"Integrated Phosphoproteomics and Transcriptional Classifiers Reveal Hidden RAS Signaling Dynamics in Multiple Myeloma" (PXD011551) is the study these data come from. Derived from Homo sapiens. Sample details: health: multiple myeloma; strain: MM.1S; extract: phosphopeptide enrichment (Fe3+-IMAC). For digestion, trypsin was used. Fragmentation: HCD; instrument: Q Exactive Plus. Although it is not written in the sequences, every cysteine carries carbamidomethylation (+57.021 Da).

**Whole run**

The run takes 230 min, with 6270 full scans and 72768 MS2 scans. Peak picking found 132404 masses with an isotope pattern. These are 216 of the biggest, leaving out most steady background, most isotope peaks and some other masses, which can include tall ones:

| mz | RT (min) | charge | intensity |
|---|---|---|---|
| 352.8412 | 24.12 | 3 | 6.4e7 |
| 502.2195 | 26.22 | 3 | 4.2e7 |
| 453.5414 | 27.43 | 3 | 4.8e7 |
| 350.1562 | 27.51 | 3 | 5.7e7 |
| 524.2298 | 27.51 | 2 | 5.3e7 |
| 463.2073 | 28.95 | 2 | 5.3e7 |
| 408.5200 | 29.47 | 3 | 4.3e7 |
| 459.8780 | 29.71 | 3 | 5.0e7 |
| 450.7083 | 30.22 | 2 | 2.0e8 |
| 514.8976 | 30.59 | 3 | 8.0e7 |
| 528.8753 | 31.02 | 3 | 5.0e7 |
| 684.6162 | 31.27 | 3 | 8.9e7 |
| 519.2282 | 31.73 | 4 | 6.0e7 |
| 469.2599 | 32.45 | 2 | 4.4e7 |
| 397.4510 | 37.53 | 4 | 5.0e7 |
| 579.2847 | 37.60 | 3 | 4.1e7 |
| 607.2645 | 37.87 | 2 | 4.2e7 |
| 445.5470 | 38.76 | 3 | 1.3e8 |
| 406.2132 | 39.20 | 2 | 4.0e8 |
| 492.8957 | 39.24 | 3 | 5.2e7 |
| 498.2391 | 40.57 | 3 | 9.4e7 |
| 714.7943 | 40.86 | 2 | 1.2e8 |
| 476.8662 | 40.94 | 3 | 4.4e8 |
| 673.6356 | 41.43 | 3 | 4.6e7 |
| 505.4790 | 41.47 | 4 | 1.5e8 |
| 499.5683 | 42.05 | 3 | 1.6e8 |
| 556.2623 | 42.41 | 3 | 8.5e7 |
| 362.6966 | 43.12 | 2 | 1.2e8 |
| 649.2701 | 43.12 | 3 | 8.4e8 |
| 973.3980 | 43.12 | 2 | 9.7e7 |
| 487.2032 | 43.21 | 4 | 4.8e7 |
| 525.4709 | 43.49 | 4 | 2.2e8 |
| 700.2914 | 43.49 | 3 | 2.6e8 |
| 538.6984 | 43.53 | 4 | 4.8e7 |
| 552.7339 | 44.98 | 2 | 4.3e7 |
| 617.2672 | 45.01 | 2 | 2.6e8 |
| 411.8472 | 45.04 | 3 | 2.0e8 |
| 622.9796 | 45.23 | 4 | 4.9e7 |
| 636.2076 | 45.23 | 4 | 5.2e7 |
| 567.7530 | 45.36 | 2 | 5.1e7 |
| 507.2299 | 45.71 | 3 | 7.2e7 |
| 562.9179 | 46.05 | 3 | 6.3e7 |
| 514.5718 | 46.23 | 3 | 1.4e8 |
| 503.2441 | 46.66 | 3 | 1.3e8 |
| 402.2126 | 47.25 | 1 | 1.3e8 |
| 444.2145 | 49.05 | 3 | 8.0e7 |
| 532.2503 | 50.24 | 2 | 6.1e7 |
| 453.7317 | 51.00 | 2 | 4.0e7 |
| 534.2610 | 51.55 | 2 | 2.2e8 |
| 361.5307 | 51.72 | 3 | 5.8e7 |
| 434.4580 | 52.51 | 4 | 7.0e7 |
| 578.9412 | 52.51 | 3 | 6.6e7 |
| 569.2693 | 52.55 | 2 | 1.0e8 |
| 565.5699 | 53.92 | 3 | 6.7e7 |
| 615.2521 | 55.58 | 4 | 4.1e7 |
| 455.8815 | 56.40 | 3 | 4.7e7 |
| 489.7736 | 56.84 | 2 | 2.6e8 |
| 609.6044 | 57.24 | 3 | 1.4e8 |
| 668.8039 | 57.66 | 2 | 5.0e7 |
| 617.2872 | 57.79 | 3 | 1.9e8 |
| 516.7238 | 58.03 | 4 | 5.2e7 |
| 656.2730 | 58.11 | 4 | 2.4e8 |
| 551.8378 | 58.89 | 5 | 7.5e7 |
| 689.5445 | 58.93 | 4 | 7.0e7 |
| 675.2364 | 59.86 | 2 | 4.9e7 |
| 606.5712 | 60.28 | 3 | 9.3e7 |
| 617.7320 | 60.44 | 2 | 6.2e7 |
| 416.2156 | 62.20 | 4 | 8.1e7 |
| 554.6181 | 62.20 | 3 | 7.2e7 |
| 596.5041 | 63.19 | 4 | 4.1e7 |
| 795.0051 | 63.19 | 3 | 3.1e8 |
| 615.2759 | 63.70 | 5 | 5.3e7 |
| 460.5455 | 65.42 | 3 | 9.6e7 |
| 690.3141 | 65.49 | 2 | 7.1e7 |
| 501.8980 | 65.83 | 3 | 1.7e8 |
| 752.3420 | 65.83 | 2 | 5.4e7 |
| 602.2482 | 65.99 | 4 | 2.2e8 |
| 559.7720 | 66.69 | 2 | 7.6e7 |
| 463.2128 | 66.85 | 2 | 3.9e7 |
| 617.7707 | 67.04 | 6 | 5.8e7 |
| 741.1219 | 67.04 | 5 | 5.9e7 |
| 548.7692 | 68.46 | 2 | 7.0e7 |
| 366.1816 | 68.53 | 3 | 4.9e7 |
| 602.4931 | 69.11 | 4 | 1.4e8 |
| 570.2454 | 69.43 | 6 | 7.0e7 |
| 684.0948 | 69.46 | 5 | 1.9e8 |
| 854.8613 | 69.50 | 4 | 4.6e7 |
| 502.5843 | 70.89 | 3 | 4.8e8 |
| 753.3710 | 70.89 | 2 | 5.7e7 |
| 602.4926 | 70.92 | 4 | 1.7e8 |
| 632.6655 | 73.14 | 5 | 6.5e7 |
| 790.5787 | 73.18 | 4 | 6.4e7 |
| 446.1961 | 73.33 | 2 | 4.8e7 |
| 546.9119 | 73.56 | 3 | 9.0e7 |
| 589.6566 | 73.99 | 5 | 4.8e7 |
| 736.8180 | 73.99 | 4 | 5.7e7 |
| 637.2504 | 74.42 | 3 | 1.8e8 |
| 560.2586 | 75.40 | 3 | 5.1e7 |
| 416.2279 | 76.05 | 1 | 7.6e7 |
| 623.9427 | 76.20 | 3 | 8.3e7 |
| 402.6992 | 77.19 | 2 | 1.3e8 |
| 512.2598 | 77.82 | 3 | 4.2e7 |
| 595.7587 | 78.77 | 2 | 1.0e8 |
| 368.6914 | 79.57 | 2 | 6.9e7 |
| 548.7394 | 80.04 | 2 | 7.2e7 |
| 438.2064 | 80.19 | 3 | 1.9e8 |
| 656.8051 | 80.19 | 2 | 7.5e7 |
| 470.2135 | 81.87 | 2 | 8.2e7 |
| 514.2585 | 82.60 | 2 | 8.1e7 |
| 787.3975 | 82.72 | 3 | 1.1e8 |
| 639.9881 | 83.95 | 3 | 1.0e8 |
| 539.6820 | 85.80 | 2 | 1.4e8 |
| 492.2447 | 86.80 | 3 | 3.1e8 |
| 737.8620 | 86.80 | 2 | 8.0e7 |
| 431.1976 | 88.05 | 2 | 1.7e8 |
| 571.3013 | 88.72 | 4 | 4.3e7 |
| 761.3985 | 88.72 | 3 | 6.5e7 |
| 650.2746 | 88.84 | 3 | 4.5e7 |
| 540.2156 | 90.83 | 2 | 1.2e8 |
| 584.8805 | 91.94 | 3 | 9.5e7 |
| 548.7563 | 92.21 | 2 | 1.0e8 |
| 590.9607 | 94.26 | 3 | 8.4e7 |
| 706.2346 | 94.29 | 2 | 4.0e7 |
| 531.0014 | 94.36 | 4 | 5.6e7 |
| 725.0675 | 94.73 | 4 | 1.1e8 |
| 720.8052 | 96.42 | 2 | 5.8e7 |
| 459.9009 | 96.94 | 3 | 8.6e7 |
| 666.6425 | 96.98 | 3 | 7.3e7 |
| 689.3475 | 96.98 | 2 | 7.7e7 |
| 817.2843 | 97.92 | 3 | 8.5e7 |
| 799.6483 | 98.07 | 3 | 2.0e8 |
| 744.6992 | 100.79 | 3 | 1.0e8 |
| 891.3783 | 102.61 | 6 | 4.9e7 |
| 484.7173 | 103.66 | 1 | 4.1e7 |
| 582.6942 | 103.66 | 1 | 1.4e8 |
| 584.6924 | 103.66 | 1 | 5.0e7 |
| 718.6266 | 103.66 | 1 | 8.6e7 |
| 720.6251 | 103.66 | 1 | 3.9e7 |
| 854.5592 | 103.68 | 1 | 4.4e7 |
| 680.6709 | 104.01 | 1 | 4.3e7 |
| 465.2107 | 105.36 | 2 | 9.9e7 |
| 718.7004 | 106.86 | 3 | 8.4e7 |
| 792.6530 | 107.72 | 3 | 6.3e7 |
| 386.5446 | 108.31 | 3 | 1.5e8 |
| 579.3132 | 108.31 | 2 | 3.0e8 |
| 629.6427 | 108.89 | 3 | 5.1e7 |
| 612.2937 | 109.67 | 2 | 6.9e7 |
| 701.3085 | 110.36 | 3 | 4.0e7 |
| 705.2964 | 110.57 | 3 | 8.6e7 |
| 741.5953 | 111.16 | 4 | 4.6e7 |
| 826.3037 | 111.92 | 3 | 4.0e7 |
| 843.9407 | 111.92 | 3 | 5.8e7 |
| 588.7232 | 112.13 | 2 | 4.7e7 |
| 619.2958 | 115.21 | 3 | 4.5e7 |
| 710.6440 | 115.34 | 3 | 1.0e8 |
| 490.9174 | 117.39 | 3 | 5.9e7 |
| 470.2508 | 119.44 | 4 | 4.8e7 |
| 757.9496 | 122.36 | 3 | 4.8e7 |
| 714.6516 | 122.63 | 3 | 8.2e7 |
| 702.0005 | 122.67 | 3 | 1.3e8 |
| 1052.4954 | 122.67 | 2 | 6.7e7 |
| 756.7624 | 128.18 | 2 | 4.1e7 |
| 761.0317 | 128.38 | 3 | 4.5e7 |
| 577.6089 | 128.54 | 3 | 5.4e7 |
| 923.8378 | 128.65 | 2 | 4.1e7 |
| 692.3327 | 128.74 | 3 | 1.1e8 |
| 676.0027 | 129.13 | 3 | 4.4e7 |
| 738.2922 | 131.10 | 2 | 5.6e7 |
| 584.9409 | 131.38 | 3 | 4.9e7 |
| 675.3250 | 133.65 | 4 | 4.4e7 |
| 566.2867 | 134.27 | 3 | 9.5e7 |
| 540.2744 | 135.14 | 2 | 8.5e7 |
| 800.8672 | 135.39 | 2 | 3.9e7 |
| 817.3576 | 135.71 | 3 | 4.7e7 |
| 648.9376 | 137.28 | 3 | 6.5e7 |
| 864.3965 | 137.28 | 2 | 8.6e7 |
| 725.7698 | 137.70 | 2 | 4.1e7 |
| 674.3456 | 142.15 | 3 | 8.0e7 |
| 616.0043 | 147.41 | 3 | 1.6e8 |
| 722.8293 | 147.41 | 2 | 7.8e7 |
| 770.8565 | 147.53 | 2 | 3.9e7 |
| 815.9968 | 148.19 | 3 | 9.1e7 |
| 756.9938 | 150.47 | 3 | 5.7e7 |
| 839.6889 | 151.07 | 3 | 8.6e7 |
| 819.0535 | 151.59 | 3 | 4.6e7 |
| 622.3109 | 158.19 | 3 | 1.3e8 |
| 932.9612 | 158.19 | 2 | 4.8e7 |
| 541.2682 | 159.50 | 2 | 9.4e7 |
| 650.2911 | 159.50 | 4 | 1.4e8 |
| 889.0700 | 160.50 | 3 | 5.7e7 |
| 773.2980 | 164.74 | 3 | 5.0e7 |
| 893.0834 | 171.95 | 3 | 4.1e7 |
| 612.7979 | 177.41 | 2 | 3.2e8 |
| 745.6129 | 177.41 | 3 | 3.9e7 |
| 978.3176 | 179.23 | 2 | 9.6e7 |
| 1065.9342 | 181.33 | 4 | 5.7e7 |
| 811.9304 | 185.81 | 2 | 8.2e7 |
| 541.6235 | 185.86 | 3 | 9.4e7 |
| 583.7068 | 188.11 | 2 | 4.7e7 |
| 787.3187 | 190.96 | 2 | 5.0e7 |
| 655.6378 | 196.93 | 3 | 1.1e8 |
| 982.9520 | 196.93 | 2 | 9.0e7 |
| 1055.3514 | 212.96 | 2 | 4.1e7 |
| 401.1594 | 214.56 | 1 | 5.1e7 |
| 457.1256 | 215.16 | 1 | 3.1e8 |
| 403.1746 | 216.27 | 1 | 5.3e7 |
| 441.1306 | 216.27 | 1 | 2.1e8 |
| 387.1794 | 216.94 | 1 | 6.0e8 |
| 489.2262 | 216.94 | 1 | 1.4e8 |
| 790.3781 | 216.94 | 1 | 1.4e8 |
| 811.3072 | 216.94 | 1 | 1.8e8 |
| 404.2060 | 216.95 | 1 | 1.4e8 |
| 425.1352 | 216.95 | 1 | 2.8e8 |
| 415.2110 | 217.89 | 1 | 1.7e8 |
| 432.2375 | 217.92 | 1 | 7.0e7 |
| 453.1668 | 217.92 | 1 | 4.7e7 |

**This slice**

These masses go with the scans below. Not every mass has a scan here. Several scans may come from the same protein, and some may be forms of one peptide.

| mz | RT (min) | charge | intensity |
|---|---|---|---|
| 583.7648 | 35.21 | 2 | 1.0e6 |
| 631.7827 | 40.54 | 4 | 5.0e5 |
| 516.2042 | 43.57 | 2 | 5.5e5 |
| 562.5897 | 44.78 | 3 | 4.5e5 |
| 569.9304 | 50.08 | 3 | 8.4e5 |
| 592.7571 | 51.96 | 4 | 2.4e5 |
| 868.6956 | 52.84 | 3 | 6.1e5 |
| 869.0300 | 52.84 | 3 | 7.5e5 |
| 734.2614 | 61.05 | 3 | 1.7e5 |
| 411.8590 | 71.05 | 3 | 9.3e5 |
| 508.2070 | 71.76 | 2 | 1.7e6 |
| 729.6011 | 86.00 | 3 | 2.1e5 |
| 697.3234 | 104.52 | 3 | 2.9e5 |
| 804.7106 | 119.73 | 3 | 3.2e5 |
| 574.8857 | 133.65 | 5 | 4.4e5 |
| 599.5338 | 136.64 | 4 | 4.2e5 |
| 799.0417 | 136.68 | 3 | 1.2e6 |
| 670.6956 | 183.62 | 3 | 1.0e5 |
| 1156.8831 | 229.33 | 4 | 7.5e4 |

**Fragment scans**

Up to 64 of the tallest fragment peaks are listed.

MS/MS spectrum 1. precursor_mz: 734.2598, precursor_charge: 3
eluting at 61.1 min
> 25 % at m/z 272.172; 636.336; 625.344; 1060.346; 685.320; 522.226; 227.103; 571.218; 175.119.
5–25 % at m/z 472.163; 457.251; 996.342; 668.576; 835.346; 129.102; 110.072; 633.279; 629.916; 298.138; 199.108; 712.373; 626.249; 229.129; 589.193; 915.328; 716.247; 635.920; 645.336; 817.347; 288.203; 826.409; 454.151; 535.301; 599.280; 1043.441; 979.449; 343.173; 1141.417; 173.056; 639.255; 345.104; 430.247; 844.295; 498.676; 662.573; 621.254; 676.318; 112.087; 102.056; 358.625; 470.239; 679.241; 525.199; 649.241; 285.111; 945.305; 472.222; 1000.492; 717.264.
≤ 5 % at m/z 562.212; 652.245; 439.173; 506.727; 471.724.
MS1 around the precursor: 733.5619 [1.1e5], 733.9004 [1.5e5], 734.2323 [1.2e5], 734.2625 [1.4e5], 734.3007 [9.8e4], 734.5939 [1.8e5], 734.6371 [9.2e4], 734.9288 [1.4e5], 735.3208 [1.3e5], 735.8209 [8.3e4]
What it could be:
1. HSCSPM[+15.9949]GDGDPEAM[+15.9949]EES[+79.9663]PR (99%)
What each peak is: 175.119 y(1); 272.172 y(2); 439.173 y(3); 844.295 y(6); 915.328 y(7); 1141.417 y(9); 571.218 y(9)++; 472.163 b(4); 285.111 b(5)++; 716.247 b(6); 358.625 b(6)++; 945.305 b(9); 1060.346 b(10); 679.241 b(13)++; 470.239 y(4)-H3PO4; 599.280 y(5)-H3PO4; 817.347 y(7)-H3PO4; 1043.441 y(9)-H3PO4; 522.226 y(9)-H3PO4++; 562.212 y(9)-H2O++; 454.151 b(4)-H2O; 996.342 b(10)-CH4SO; 298.138 int PEA; 345.104 int GDGD; 589.193 int PM[+15.9949]GDGD; 102.056 imm. E; 110.072 imm. H; 112.087 imm. R-NH3

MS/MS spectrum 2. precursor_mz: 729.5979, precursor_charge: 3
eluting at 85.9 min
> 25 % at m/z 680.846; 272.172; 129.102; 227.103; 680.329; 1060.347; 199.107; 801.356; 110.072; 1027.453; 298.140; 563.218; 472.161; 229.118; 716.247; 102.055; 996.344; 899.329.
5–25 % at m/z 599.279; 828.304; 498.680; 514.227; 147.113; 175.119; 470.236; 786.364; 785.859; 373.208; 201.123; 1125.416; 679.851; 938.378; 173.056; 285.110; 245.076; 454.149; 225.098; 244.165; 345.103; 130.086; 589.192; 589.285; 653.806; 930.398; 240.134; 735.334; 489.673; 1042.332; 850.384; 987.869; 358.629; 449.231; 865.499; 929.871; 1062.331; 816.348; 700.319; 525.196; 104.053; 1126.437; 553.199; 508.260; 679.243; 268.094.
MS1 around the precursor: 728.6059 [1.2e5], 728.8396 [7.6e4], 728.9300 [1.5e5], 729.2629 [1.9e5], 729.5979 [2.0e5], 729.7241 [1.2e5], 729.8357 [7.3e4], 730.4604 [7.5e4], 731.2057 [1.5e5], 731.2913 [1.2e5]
What it could be:
1. HSCSPM[+15.9949]GDGDPEAMEES[+79.9663]PR picked at isotope +2 (99%)
What each peak is: 175.119 y(1); 272.172 y(2); 828.304 y(6); 899.329 y(7); 563.218 y(9)++; 225.098 b(2); 472.161 b(4); 285.110 b(5)++; 716.247 b(6); 358.629 b(6)++; 1060.347 b(10); 679.243 b(13)++; 470.236 y(4)-H3PO4; 599.279 y(5)-H3PO4; 801.356 y(7)-H3PO4; 930.398 y(8)-H3PO4; 1027.453 y(9)-H3PO4; 514.227 y(9)-H3PO4++; 454.149 b(4)-H2O; 996.344 b(10)-CH4SO; 1042.332 b(10)-H2O; 173.056 int GD; 199.107 int PE-CO; 227.103 int PE; 298.140 int PEA; 345.103 int GDGD; 589.192 int PM[+15.9949]GDGD; 102.055 imm. E; 104.053 imm. M; 110.072 imm. H

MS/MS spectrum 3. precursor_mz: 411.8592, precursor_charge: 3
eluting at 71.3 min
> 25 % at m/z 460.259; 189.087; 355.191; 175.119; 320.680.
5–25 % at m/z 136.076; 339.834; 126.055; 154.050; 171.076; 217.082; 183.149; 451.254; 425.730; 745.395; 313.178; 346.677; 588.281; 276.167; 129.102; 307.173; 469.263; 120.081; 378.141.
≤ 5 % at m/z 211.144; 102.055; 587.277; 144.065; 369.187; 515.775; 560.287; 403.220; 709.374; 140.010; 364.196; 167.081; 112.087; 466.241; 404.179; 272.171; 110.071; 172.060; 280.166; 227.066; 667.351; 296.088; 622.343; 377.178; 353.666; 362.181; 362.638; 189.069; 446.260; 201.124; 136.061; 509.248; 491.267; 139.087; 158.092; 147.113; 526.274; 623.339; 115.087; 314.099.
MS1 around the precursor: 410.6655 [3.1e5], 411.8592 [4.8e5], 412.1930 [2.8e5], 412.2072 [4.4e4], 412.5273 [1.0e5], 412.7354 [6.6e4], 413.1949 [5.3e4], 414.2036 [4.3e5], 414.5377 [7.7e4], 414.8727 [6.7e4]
What it could be:
1. SEPIS[+79.9663]PPRDR (90%)
What each peak is: 175.119 y(1); 320.680 y(5)++; 404.179 y(6)++; 509.248 y(8)++; 339.834 y(8)+++; 217.082 b(2); 158.092 y(1)-NH3; 526.274 y(4)-NH3; 622.343 y(5)-H2O; 709.374 y(6)-H3PO4; 355.191 y(6)-H3PO4++; 460.259 y(8)-H3PO4++; 189.087 a(2); 183.149 int PI-CO; 211.144 int PI; 369.187 int PRD; 378.141 int PIS[+79.9663]; 466.241 int PPRD; 102.055 imm. E; 112.087 imm. R-NH3

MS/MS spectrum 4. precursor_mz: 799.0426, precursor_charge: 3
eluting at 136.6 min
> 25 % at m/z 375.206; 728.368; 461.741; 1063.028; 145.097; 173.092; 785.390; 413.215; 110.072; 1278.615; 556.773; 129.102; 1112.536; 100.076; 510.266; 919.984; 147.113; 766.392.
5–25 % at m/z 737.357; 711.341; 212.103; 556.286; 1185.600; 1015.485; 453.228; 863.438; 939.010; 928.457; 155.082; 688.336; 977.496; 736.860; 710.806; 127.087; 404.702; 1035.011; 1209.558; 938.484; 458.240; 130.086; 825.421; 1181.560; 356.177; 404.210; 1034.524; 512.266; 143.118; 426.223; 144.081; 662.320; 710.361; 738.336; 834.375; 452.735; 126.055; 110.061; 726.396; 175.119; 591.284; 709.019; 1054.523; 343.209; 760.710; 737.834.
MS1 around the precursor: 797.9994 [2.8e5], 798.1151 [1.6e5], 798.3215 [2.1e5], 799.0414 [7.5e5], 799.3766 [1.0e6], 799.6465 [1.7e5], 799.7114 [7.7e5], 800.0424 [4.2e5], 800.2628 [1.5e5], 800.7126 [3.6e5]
What it could be:
1. ATGNDLRPPPPS[+79.9663]PSSDLTHPMK (99%)
What each peak is: 147.113 y(1); 375.206 y(3); 512.266 y(4); 726.396 y(6); 928.457 y(8); 1015.485 y(9); 1112.536 y(10); 556.773 y(10)++; 834.375 y(15)++; 173.092 b(2); 728.368 b(7); 825.421 b(8); 413.215 b(8)++; 461.741 b(9)++; 510.266 b(10)++; 129.102 y(1)-H2O; 130.086 y(1)-NH3; 1181.560 y(11)-H3PO4; 591.284 y(11)-H3PO4++; 1278.615 y(12)-H3PO4; 688.336 y(13)-H3PO4++; 736.860 y(14)-H3PO4++; 785.390 y(15)-H3PO4++; 863.438 y(16)-H3PO4++; 919.984 y(17)-H3PO4++; 977.496 y(18)-H3PO4++; 1034.524 y(19)-H3PO4++; 1063.028 y(20)-H3PO4++; 155.082 b(2)-H2O; 212.103 b(3)-H2O; 710.361 b(7)-H2O; 711.341 b(7)-NH3; 356.177 b(7)-NH3++; 404.210 b(8)-H2O++; 404.702 b(8)-NH3++; 452.735 b(9)-H2O++; 453.228 b(9)-NH3++; 1185.600 b(12)-H3PO4; 145.097 a(2); 110.072 imm. H; 737.357 y(14)-H3PO4++ isotope

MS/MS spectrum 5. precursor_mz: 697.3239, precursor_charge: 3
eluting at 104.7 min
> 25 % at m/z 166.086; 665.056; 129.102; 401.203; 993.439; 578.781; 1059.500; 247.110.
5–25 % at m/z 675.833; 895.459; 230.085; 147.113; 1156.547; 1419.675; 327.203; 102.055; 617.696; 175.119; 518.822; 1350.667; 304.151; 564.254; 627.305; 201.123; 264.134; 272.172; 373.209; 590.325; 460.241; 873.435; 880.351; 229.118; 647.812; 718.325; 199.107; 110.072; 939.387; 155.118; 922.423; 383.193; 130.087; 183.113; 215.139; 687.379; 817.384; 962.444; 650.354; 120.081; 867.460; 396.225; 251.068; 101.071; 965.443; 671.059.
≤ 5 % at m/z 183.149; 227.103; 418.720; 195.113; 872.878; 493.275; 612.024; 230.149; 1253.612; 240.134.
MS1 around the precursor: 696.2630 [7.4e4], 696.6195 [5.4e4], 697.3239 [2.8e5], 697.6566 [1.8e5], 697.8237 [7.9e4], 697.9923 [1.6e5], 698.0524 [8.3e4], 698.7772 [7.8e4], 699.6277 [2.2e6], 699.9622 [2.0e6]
What it could be:
1. VM[+15.9949]PTKS[+79.9663]PPPPGGGNLGMNSR (80%)
2. VM[+15.9949]PT[+79.9663]KSPPPPGGGNLGMNSR (10%)
The fragments leave the site open.
What each peak is (top candidate): 175.119 y(1); 564.254 y(5); 962.444 y(10); 1059.500 y(11); 1156.547 y(12); 578.781 y(12)++; 1253.612 y(13); 627.305 y(13)++; 1350.667 y(14); 675.833 y(14)++; 922.423 y(18)++; 247.110 b(2); 1419.675 y(15)-H3PO4; 873.435 y(18)-H3PO4++; 183.113 b(2)-CH4SO; 418.720 b(8)-H3PO4++; 327.203 int PTK

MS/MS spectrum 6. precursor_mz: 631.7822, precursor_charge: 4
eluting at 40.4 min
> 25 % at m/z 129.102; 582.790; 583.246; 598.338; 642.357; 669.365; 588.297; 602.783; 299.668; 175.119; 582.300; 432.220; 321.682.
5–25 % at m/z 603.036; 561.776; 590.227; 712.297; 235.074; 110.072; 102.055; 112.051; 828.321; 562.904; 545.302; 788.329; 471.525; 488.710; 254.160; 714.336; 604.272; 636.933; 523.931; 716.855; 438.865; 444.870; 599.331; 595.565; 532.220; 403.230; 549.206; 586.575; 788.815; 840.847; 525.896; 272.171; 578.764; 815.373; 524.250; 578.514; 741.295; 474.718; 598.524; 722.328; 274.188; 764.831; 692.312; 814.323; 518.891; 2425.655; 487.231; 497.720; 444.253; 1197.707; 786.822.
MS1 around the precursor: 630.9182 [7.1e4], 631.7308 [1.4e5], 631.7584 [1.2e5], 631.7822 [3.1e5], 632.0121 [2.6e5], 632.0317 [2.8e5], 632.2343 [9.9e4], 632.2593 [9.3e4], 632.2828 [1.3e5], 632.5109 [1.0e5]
What it could be:
1. RGSSSSS[+79.9663]PEHSASSDSTKAPQTPR (55%)
2. RGSSSS[+79.9663]SPEHSASSDSTKAPQTPR (10%)
3. RGS[+79.9663]SSSSPEHSASSDSTKAPQTPR (10%)
4. RGSSS[+79.9663]SSPEHSASSDSTKAPQTPR (5%)
The fragments leave the site open.
What each peak is (top candidate): 175.119 y(1); 272.171 y(2); 598.338 y(5); 299.668 y(5)++; 669.365 y(6); 716.855 y(14)++; 523.931 y(15)+++; 590.227 b(11)++; 254.160 y(2)-H2O; 497.720 b(10)-H3PO4++; 764.831 b(16)-H3PO4++; 102.055 imm. E; 110.072 imm. H

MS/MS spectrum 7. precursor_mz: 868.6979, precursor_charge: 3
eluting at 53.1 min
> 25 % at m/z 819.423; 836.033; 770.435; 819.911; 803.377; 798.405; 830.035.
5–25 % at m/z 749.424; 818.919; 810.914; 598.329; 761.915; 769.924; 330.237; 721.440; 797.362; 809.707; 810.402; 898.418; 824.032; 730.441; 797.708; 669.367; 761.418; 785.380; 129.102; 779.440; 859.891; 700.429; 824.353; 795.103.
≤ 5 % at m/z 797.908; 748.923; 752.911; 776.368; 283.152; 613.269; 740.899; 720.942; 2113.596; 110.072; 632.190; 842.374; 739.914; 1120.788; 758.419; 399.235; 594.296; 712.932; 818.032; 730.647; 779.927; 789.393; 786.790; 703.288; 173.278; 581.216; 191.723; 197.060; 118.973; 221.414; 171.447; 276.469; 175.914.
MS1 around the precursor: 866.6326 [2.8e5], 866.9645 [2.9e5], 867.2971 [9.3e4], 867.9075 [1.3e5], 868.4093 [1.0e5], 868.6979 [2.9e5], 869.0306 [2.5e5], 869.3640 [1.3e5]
What it could be:
1. RGS[+79.9663]SSSS[+79.9663]PEHSASSDSTKAPQTPR (25%)
2. RGS[+79.9663]SS[+79.9663]SSPEHSASSDSTKAPQTPR (10%)
3. RGSS[+79.9663]SSS[+79.9663]PEHSASSDSTKAPQTPR (10%)
4. RGS[+79.9663]SSS[+79.9663]SPEHSASSDSTKAPQTPR (10%)
The fragments leave the site open.
What each peak is (top candidate): 598.329 y(5); 669.367 y(6); 399.235 y(7)++; 594.296 y(11)++; 785.380 y(15)++; 898.418 y(17)++; 779.440 y(7)-H2O; 776.368 y(15)-H2O++; 283.152 b(3)-H3PO4; 581.216 b(11)-H3PO4++; 836.033 p-H3PO4+++; 110.072 imm. H

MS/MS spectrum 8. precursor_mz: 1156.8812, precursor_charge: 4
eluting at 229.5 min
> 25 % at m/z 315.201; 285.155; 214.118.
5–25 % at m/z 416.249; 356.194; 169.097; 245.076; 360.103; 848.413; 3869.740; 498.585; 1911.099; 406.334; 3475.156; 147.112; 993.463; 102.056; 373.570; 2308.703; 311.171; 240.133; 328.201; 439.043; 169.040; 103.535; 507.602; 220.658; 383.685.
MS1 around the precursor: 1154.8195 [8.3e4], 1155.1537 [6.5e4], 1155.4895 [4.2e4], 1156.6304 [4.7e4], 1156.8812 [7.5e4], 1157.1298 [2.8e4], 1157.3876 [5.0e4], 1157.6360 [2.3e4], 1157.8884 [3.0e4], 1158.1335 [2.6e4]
What it could be: no peptide assigned

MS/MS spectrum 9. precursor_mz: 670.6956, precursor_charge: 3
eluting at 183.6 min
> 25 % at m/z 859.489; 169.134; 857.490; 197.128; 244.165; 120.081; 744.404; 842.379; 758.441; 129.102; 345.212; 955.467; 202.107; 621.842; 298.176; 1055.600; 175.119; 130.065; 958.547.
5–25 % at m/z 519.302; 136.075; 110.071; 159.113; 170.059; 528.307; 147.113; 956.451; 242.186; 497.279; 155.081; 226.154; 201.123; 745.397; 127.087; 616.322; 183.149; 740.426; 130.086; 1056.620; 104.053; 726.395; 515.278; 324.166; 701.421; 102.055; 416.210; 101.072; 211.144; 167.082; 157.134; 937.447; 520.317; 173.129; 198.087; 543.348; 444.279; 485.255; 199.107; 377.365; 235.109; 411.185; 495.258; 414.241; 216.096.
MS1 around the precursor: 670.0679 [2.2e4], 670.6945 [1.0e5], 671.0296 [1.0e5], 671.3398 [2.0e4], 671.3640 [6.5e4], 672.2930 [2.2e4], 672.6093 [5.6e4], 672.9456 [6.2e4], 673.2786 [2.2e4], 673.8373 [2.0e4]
What it could be:
1. KLSQS[+79.9663]FALPVTGGTVVTPK (50%)
2. KLS[+79.9663]QSFALPVTGGTVVTPK (50%)
The fragments leave the site open.
What each peak is (top candidate): 147.113 y(1); 244.165 y(2); 345.212 y(3); 444.279 y(4); 543.348 y(5); 701.421 y(7); 758.441 y(8); 859.489 y(9); 958.547 y(10); 1055.600 y(11); 528.307 y(11)++; 242.186 b(2); 842.379 b(7); 955.467 b(8); 129.102 y(1)-H2O; 130.086 y(1)-NH3; 226.154 y(2)-H2O; 740.426 y(8)-H2O; 519.302 y(11)-H2O++; 744.404 b(7)-H3PO4; 857.490 b(8)-H3PO4; 937.447 b(8)-H2O; 169.134 int PV-CO; 173.129 int LS-CO; 183.149 int LP-CO; 197.128 int PV; 198.087 int SQ-H2O; 199.107 int TP; 201.123 int LS; 211.144 int LP; 216.096 int SQ; 298.176 int PVT; 101.072 imm. Q; 120.081 imm. F

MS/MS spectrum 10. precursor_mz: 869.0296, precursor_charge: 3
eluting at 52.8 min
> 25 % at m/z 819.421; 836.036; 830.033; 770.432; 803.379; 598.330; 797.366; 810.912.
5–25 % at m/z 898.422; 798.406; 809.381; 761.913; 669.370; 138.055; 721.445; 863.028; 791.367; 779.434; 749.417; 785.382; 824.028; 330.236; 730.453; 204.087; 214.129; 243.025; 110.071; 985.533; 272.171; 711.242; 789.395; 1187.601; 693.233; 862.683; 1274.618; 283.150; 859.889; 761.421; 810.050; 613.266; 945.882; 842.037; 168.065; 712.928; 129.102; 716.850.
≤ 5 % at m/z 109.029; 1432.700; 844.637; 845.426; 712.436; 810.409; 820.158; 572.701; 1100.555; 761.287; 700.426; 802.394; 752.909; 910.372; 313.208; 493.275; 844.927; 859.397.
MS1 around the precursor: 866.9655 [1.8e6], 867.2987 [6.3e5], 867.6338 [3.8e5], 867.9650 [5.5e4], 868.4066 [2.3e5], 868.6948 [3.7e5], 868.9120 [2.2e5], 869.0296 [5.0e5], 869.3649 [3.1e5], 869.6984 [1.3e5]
What it could be:
1. RGS[+79.9663]SSSS[+79.9663]PEHSASSDSTKAPQTPR picked at isotope +1 (30%)
2. RGSS[+79.9663]SSS[+79.9663]PEHSASSDSTKAPQTPR picked at isotope +1 (10%)
3. RGS[+79.9663]S[+79.9663]SSSPEHSASSDSTKAPQTPR picked at isotope +1 (10%)
4. RGS[+79.9663]SS[+79.9663]SSPEHSASSDSTKAPQTPR picked at isotope +1 (10%)
The fragments leave the site open.
What each peak is (top candidate): 272.171 y(2); 598.330 y(5); 669.370 y(6); 985.533 y(9); 493.275 y(9)++; 1100.555 y(10); 1187.601 y(11); 1274.618 y(12); 1432.700 y(14); 716.850 y(14)++; 785.382 y(15)++; 898.422 y(17)++; 214.129 b(2); 283.150 b(3)-H3PO4; 711.242 b(7)-H3PO4; 761.287 b(15)-H3PO4++; 836.036 p-H3PO4+++; 862.683 p-H2O+++; 863.028 p-NH3+++; 110.071 imm. H

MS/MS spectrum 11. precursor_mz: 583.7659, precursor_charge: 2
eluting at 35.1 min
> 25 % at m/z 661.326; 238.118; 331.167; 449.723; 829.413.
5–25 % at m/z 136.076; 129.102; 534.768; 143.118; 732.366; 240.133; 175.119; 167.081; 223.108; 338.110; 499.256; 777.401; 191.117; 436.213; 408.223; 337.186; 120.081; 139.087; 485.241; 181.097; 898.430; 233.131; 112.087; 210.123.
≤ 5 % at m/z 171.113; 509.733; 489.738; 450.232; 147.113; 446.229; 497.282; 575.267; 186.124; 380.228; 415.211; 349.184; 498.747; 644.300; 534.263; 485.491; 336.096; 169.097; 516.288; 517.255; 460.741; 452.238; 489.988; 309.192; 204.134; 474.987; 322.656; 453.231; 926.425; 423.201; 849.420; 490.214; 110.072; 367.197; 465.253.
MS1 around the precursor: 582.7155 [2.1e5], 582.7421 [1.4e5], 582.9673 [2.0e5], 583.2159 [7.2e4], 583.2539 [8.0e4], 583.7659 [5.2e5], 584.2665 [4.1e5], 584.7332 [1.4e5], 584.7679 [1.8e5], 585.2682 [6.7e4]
What it could be:
1. AVS[+79.9663]PAPQSSSR (99%)
What each peak is: 175.119 y(1); 349.184 y(3); 436.213 y(4); 661.326 y(6); 331.167 y(6)++; 732.366 y(7); 829.413 y(8); 415.211 y(8)++; 171.113 b(2); 338.110 b(3); 644.300 y(6)-NH3; 322.656 y(6)-NH3++; 898.430 y(9)-H3PO4; 449.723 y(9)-H3PO4++; 499.256 y(10)-H3PO4++; 240.133 b(3)-H3PO4; 337.186 b(4)-H3PO4; 408.223 b(5)-H3PO4; 143.118 a(2); 534.768 p-H3PO4++; 169.097 int PA; 336.096 int S[+79.9663]PA; 112.087 imm. R-NH3

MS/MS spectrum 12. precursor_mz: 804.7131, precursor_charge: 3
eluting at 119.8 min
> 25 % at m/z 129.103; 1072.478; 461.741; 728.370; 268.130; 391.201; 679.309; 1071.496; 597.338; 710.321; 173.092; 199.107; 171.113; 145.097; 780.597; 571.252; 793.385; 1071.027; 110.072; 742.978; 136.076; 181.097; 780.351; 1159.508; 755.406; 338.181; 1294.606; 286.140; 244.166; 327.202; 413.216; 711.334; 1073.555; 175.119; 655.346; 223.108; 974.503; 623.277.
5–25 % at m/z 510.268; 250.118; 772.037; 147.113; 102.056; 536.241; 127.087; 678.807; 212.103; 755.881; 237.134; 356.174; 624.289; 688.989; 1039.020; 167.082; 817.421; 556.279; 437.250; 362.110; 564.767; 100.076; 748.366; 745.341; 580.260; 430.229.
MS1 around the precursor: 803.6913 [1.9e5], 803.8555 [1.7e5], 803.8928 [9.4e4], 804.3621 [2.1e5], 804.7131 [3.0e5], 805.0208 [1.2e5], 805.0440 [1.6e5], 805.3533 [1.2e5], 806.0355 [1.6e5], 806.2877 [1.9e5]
What it could be:
1. ATGNDLRPPPPS[+79.9663]PSSDLTHPM[+15.9949]K picked at isotope +1 (45%)
2. ATGNDLRPPPPSPSSDLT[+79.9663]HPM[+15.9949]K picked at isotope +1 (30%)
3. ATGNDLRPPPPSPSS[+79.9663]DLTHPM[+15.9949]K picked at isotope +1 (10%)
4. ATGNDLRPPPPSPS[+79.9663]SDLTHPM[+15.9949]K picked at isotope +1 (5%)
The fragments leave the site open.
What each peak is (top candidate): 147.113 y(1); 391.201 y(3); 564.767 y(10)++; 173.092 b(2); 728.370 b(7); 413.216 b(8)++; 461.741 b(9)++; 510.268 b(10)++; 129.103 y(1)-H2O; 327.202 y(3)-CH4SO; 1294.606 y(12)-H3PO4; 793.385 y(15)-H3PO4++; 1071.027 y(20)-H3PO4++; 212.103 b(3)-H2O; 356.174 b(7)-NH3++; 145.097 a(2); 362.110 int PPS[+79.9663]; 110.072 imm. H

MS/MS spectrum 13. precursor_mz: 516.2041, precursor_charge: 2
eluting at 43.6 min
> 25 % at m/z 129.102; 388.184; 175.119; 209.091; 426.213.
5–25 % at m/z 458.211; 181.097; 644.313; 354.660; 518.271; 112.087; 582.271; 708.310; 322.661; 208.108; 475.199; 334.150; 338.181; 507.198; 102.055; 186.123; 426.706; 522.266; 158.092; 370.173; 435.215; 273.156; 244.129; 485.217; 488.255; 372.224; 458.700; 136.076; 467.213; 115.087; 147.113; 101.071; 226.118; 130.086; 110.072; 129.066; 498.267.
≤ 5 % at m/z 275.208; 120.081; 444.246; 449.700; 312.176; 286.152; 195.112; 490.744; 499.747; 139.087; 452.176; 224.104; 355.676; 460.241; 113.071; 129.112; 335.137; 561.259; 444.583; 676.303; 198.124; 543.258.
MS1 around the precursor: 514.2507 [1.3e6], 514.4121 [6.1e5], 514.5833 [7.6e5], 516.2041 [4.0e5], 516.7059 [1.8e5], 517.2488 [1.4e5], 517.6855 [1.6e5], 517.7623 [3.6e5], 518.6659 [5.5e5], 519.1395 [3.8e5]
What it could be:
1. QPGS[+79.9663]PM[+15.9949]YR (99%)
What each peak is: 175.119 y(1); 338.181 y(2); 485.217 y(3); 582.271 y(4); 452.176 y(7)++; 226.118 b(2); 158.092 y(1)-NH3; 518.271 y(4)-CH4SO; 708.310 y(6)-H3PO4; 354.660 y(6)-H3PO4++; 208.108 b(2)-H2O; 209.091 b(2)-NH3; 101.071 a(1); 198.124 a(2); 467.213 p-H3PO4++; 507.198 p-H2O++; 112.087 imm. R-NH3; 129.112 imm. R; 136.076 imm. Y

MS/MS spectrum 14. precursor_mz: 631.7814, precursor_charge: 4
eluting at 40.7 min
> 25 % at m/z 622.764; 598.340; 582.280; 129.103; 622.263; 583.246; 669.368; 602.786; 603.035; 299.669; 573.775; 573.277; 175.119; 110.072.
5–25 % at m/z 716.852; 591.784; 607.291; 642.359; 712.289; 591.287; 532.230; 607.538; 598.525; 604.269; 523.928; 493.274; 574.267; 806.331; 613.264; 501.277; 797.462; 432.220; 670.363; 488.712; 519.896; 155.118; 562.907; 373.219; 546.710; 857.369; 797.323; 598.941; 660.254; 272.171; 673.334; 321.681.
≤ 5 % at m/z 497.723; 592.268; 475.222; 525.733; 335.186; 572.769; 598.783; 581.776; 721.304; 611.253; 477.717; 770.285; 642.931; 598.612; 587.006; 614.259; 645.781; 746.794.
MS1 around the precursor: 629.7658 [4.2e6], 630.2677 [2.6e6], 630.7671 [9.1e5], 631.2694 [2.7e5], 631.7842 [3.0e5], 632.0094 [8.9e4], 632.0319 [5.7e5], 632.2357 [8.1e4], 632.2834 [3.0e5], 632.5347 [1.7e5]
What it could be:
1. RGSSSSS[+79.9663]PEHSASSDSTKAPQTPR (75%)
2. RGSSSS[+79.9663]SPEHSASSDSTKAPQTPR (15%)
The fragments leave the site open.
What each peak is (top candidate): 175.119 y(1); 272.171 y(2); 373.219 y(3); 501.277 y(4); 299.669 y(5)++; 669.368 y(6); 335.186 y(6)++; 797.462 y(7); 493.274 y(9)++; 673.334 y(13)++; 716.852 y(14)++; 523.928 y(15)+++; 475.222 b(5); 546.710 b(10)++; 770.285 b(15)++; 642.931 b(19)+++; 857.369 b(9)-H3PO4; 497.723 b(10)-H3PO4++; 660.254 b(13)-H2O++; 721.304 b(15)-H3PO4++; 607.291 p-H3PO4++++; 110.072 imm. H; 607.538 p-H3PO4++++ isotope

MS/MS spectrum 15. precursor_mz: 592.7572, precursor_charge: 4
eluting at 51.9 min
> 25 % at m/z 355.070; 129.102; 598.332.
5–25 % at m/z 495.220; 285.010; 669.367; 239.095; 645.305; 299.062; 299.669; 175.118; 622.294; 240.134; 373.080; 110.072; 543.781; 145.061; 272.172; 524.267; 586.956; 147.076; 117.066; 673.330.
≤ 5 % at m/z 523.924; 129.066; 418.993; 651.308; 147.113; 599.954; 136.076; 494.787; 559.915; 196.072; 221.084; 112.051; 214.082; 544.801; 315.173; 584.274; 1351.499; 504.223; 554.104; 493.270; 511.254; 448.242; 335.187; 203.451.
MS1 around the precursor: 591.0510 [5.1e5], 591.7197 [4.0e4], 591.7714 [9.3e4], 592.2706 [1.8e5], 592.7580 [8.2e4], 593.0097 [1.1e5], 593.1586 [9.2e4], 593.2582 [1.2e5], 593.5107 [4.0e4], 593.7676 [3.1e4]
What it could be:
1. GSSSSS[+79.9663]PEHSASSDSTKAPQTPR (40%)
2. GSS[+79.9663]SSSPEHSASSDSTKAPQTPR (10%)
3. GSSSS[+79.9663]SPEHSASSDSTKAPQTPR (10%)
4. GSSSSSPEHS[+79.9663]ASSDSTKAPQTPR (10%)
The fragments leave the site open.
What each peak is (top candidate): 175.118 y(1); 272.172 y(2); 598.332 y(5); 299.669 y(5)++; 669.367 y(6); 335.187 y(6)++; 493.270 y(9)++; 673.330 y(13)++; 523.924 y(15)+++; 145.061 b(2); 214.082 b(3)-H2O; 117.066 a(2); 110.072 imm. H

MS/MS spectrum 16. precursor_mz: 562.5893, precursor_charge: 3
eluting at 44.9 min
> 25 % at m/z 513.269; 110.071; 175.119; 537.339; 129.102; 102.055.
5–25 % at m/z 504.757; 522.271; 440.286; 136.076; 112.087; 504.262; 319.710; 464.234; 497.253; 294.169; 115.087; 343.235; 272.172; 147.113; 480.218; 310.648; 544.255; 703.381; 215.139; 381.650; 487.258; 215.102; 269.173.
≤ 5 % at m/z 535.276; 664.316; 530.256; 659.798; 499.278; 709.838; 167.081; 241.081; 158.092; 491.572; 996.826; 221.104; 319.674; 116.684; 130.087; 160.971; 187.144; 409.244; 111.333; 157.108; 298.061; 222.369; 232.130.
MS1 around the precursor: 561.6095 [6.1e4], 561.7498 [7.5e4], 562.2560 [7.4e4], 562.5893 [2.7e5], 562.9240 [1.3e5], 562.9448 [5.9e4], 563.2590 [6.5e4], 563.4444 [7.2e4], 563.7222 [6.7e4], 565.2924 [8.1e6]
What it could be:
1. RHTS[+79.9663]AEEEEPPPVK (55%)
2. RHT[+79.9663]SAEEEEPPPVK (45%)
The fragments leave the site open.
What each peak is (top candidate): 147.113 y(1); 343.235 y(3); 440.286 y(4); 537.339 y(5); 269.173 y(5)++; 294.169 b(2); 381.650 b(6)++; 129.102 y(1)-H2O; 130.087 y(1)-NH3; 464.234 b(4)-H3PO4; 535.276 b(5)-H3PO4; 664.316 b(6)-H3PO4; 102.055 imm. E; 110.071 imm. H; 112.087 imm. R-NH3

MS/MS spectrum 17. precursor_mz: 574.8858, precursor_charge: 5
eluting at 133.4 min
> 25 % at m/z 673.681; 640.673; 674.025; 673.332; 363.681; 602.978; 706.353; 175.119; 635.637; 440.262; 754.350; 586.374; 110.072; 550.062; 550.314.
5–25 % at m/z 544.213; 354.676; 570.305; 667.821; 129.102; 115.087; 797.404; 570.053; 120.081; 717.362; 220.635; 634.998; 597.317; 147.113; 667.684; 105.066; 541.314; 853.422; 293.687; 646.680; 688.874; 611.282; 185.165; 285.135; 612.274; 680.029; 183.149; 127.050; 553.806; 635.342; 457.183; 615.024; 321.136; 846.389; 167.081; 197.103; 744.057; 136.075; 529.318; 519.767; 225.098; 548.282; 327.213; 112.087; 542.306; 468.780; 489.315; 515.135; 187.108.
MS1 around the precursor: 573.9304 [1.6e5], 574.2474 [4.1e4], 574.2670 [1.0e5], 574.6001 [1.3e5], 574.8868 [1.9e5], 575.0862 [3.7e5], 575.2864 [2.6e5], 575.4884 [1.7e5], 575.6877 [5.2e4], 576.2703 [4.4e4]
What it could be:
1. GDFHSPIVLGRPPNTEDRES[+79.9663]PSVKR (75%)
2. GDFHSPIVLGRPPNT[+79.9663]EDRESPSVKR (15%)
The fragments leave the site open.
What each peak is (top candidate): 175.119 y(1); 489.315 y(4); 586.374 y(5); 293.687 y(5)++; 846.389 y(14)++; 635.637 y(16)+++; 673.332 y(17)+++; 706.353 y(18)+++; 744.057 y(19)+++; 457.183 b(4); 544.213 b(5); 321.136 b(6)++; 754.350 b(7); 853.422 b(8); 797.404 y(14)-H3PO4++; 327.213 int LGR; 110.072 imm. H; 112.087 imm. R-NH3; 120.081 imm. F

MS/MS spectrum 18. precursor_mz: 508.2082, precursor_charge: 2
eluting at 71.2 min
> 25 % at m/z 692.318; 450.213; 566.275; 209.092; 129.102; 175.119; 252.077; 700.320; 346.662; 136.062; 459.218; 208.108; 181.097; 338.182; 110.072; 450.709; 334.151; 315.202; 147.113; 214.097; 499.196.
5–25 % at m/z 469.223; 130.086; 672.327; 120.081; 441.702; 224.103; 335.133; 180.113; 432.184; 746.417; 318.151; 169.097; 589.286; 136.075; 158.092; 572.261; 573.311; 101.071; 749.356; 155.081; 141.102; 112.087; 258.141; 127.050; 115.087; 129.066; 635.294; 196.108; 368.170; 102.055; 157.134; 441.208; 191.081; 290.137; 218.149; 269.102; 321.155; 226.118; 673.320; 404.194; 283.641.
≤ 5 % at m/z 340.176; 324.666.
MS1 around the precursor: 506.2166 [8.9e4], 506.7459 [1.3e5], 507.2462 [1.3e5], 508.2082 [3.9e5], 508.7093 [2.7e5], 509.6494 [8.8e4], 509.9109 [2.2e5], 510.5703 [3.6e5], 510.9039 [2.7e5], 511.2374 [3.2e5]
Against scan 13, the neutral mass is about 15.99 Da lighter. Recurring here: scan 13's b(2), y(1) and y(2). Moved by the same mass: that scan's y(3) to 469.223, y(4) to 566.275.
What it could be:
1. QPGS[+79.9663]PMYR (99%)
What each peak is: 175.119 y(1); 338.182 y(2); 469.223 y(3); 566.275 y(4); 283.641 y(4)++; 226.118 b(2); 158.092 y(1)-NH3; 321.155 y(2)-NH3; 635.294 y(5)-H3PO4; 318.151 y(5)-H3PO4++; 692.318 y(6)-H3PO4; 346.662 y(6)-H3PO4++; 208.108 b(2)-H2O; 209.092 b(2)-NH3; 101.071 a(1); 459.218 p-H3PO4++; 499.196 p-H2O++; 112.087 imm. R-NH3; 136.075 imm. Y

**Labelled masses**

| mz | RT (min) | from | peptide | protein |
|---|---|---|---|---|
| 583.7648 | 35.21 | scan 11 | AVS[+79.9663]PAPQSSSR | USP36 |
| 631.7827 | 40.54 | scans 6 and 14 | RGSSSSS[+79.9663]PEHSASSDSTKAPQTPR (site uncertain) | USP36 |
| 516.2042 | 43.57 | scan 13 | QPGS[+79.9663]PM[+15.9949]YR | USP36 |
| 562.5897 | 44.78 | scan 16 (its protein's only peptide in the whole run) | RHTS[+79.9663]AEEEEPPPVK (site uncertain) | NSD3 (rests on one peptide) |
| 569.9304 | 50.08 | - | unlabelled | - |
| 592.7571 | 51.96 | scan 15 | GSSSSS[+79.9663]PEHSASSDSTKAPQTPR (only a guess) | USP36, if the peptide is right |
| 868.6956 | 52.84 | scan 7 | RGS[+79.9663]SSSS[+79.9663]PEHSASSDSTKAPQTPR (only a guess) | USP36, if the peptide is right |
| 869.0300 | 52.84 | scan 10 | RGS[+79.9663]SSSS[+79.9663]PEHSASSDSTKAPQTPR picked at isotope +1 (only a guess) | USP36, if the peptide is right |
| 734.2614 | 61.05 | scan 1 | HSCSPM[+15.9949]GDGDPEAM[+15.9949]EES[+79.9663]PR | USP36 |
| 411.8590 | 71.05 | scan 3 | SEPIS[+79.9663]PPRDR | MEF2A |
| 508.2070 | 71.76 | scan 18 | QPGS[+79.9663]PMYR | USP36 |
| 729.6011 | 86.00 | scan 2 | HSCSPM[+15.9949]GDGDPEAMEES[+79.9663]PR picked at isotope +2 | USP36 |
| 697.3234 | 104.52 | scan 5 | VM[+15.9949]PTKS[+79.9663]PPPPGGGNLGMNSR (site uncertain) | MEF2A |
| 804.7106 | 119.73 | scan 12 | ATGNDLRPPPPS[+79.9663]PSSDLTHPM[+15.9949]K picked at isotope +1 (site uncertain) | USP36 |
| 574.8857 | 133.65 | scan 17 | GDFHSPIVLGRPPNTEDRES[+79.9663]PSVKR (site uncertain) | MEF2A |
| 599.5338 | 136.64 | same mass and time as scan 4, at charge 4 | ATGNDLRPPPPS[+79.9663]PSSDLTHPMK | USP36 |
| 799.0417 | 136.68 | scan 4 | ATGNDLRPPPPS[+79.9663]PSSDLTHPMK | USP36 |
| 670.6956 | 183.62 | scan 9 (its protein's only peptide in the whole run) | KLSQS[+79.9663]FALPVTGGTVVTPK (site uncertain) | RUNDC1 (rests on one peptide) |
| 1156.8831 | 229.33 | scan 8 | unlabelled | - |

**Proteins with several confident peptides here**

- Scans 1, 2, 4, 11, 12, 13, 14 and 18: 5 peptides of Ubiquitin carboxyl-terminal hydrolase 36 (USP36, Q9P275). These scans cover residues 608-631, 702-723, 740-750, 868-875 and 936-954 of its 1123 residues. Scans 6, 7, 10 and 15 may belong here too.
- Scans 3, 5 and 17: 3 peptides of Myocyte-specific enhancer factor 2A (MEF2A, Q02078). These scans cover residues 250-269, 404-413 and 475-499 of its 507 residues.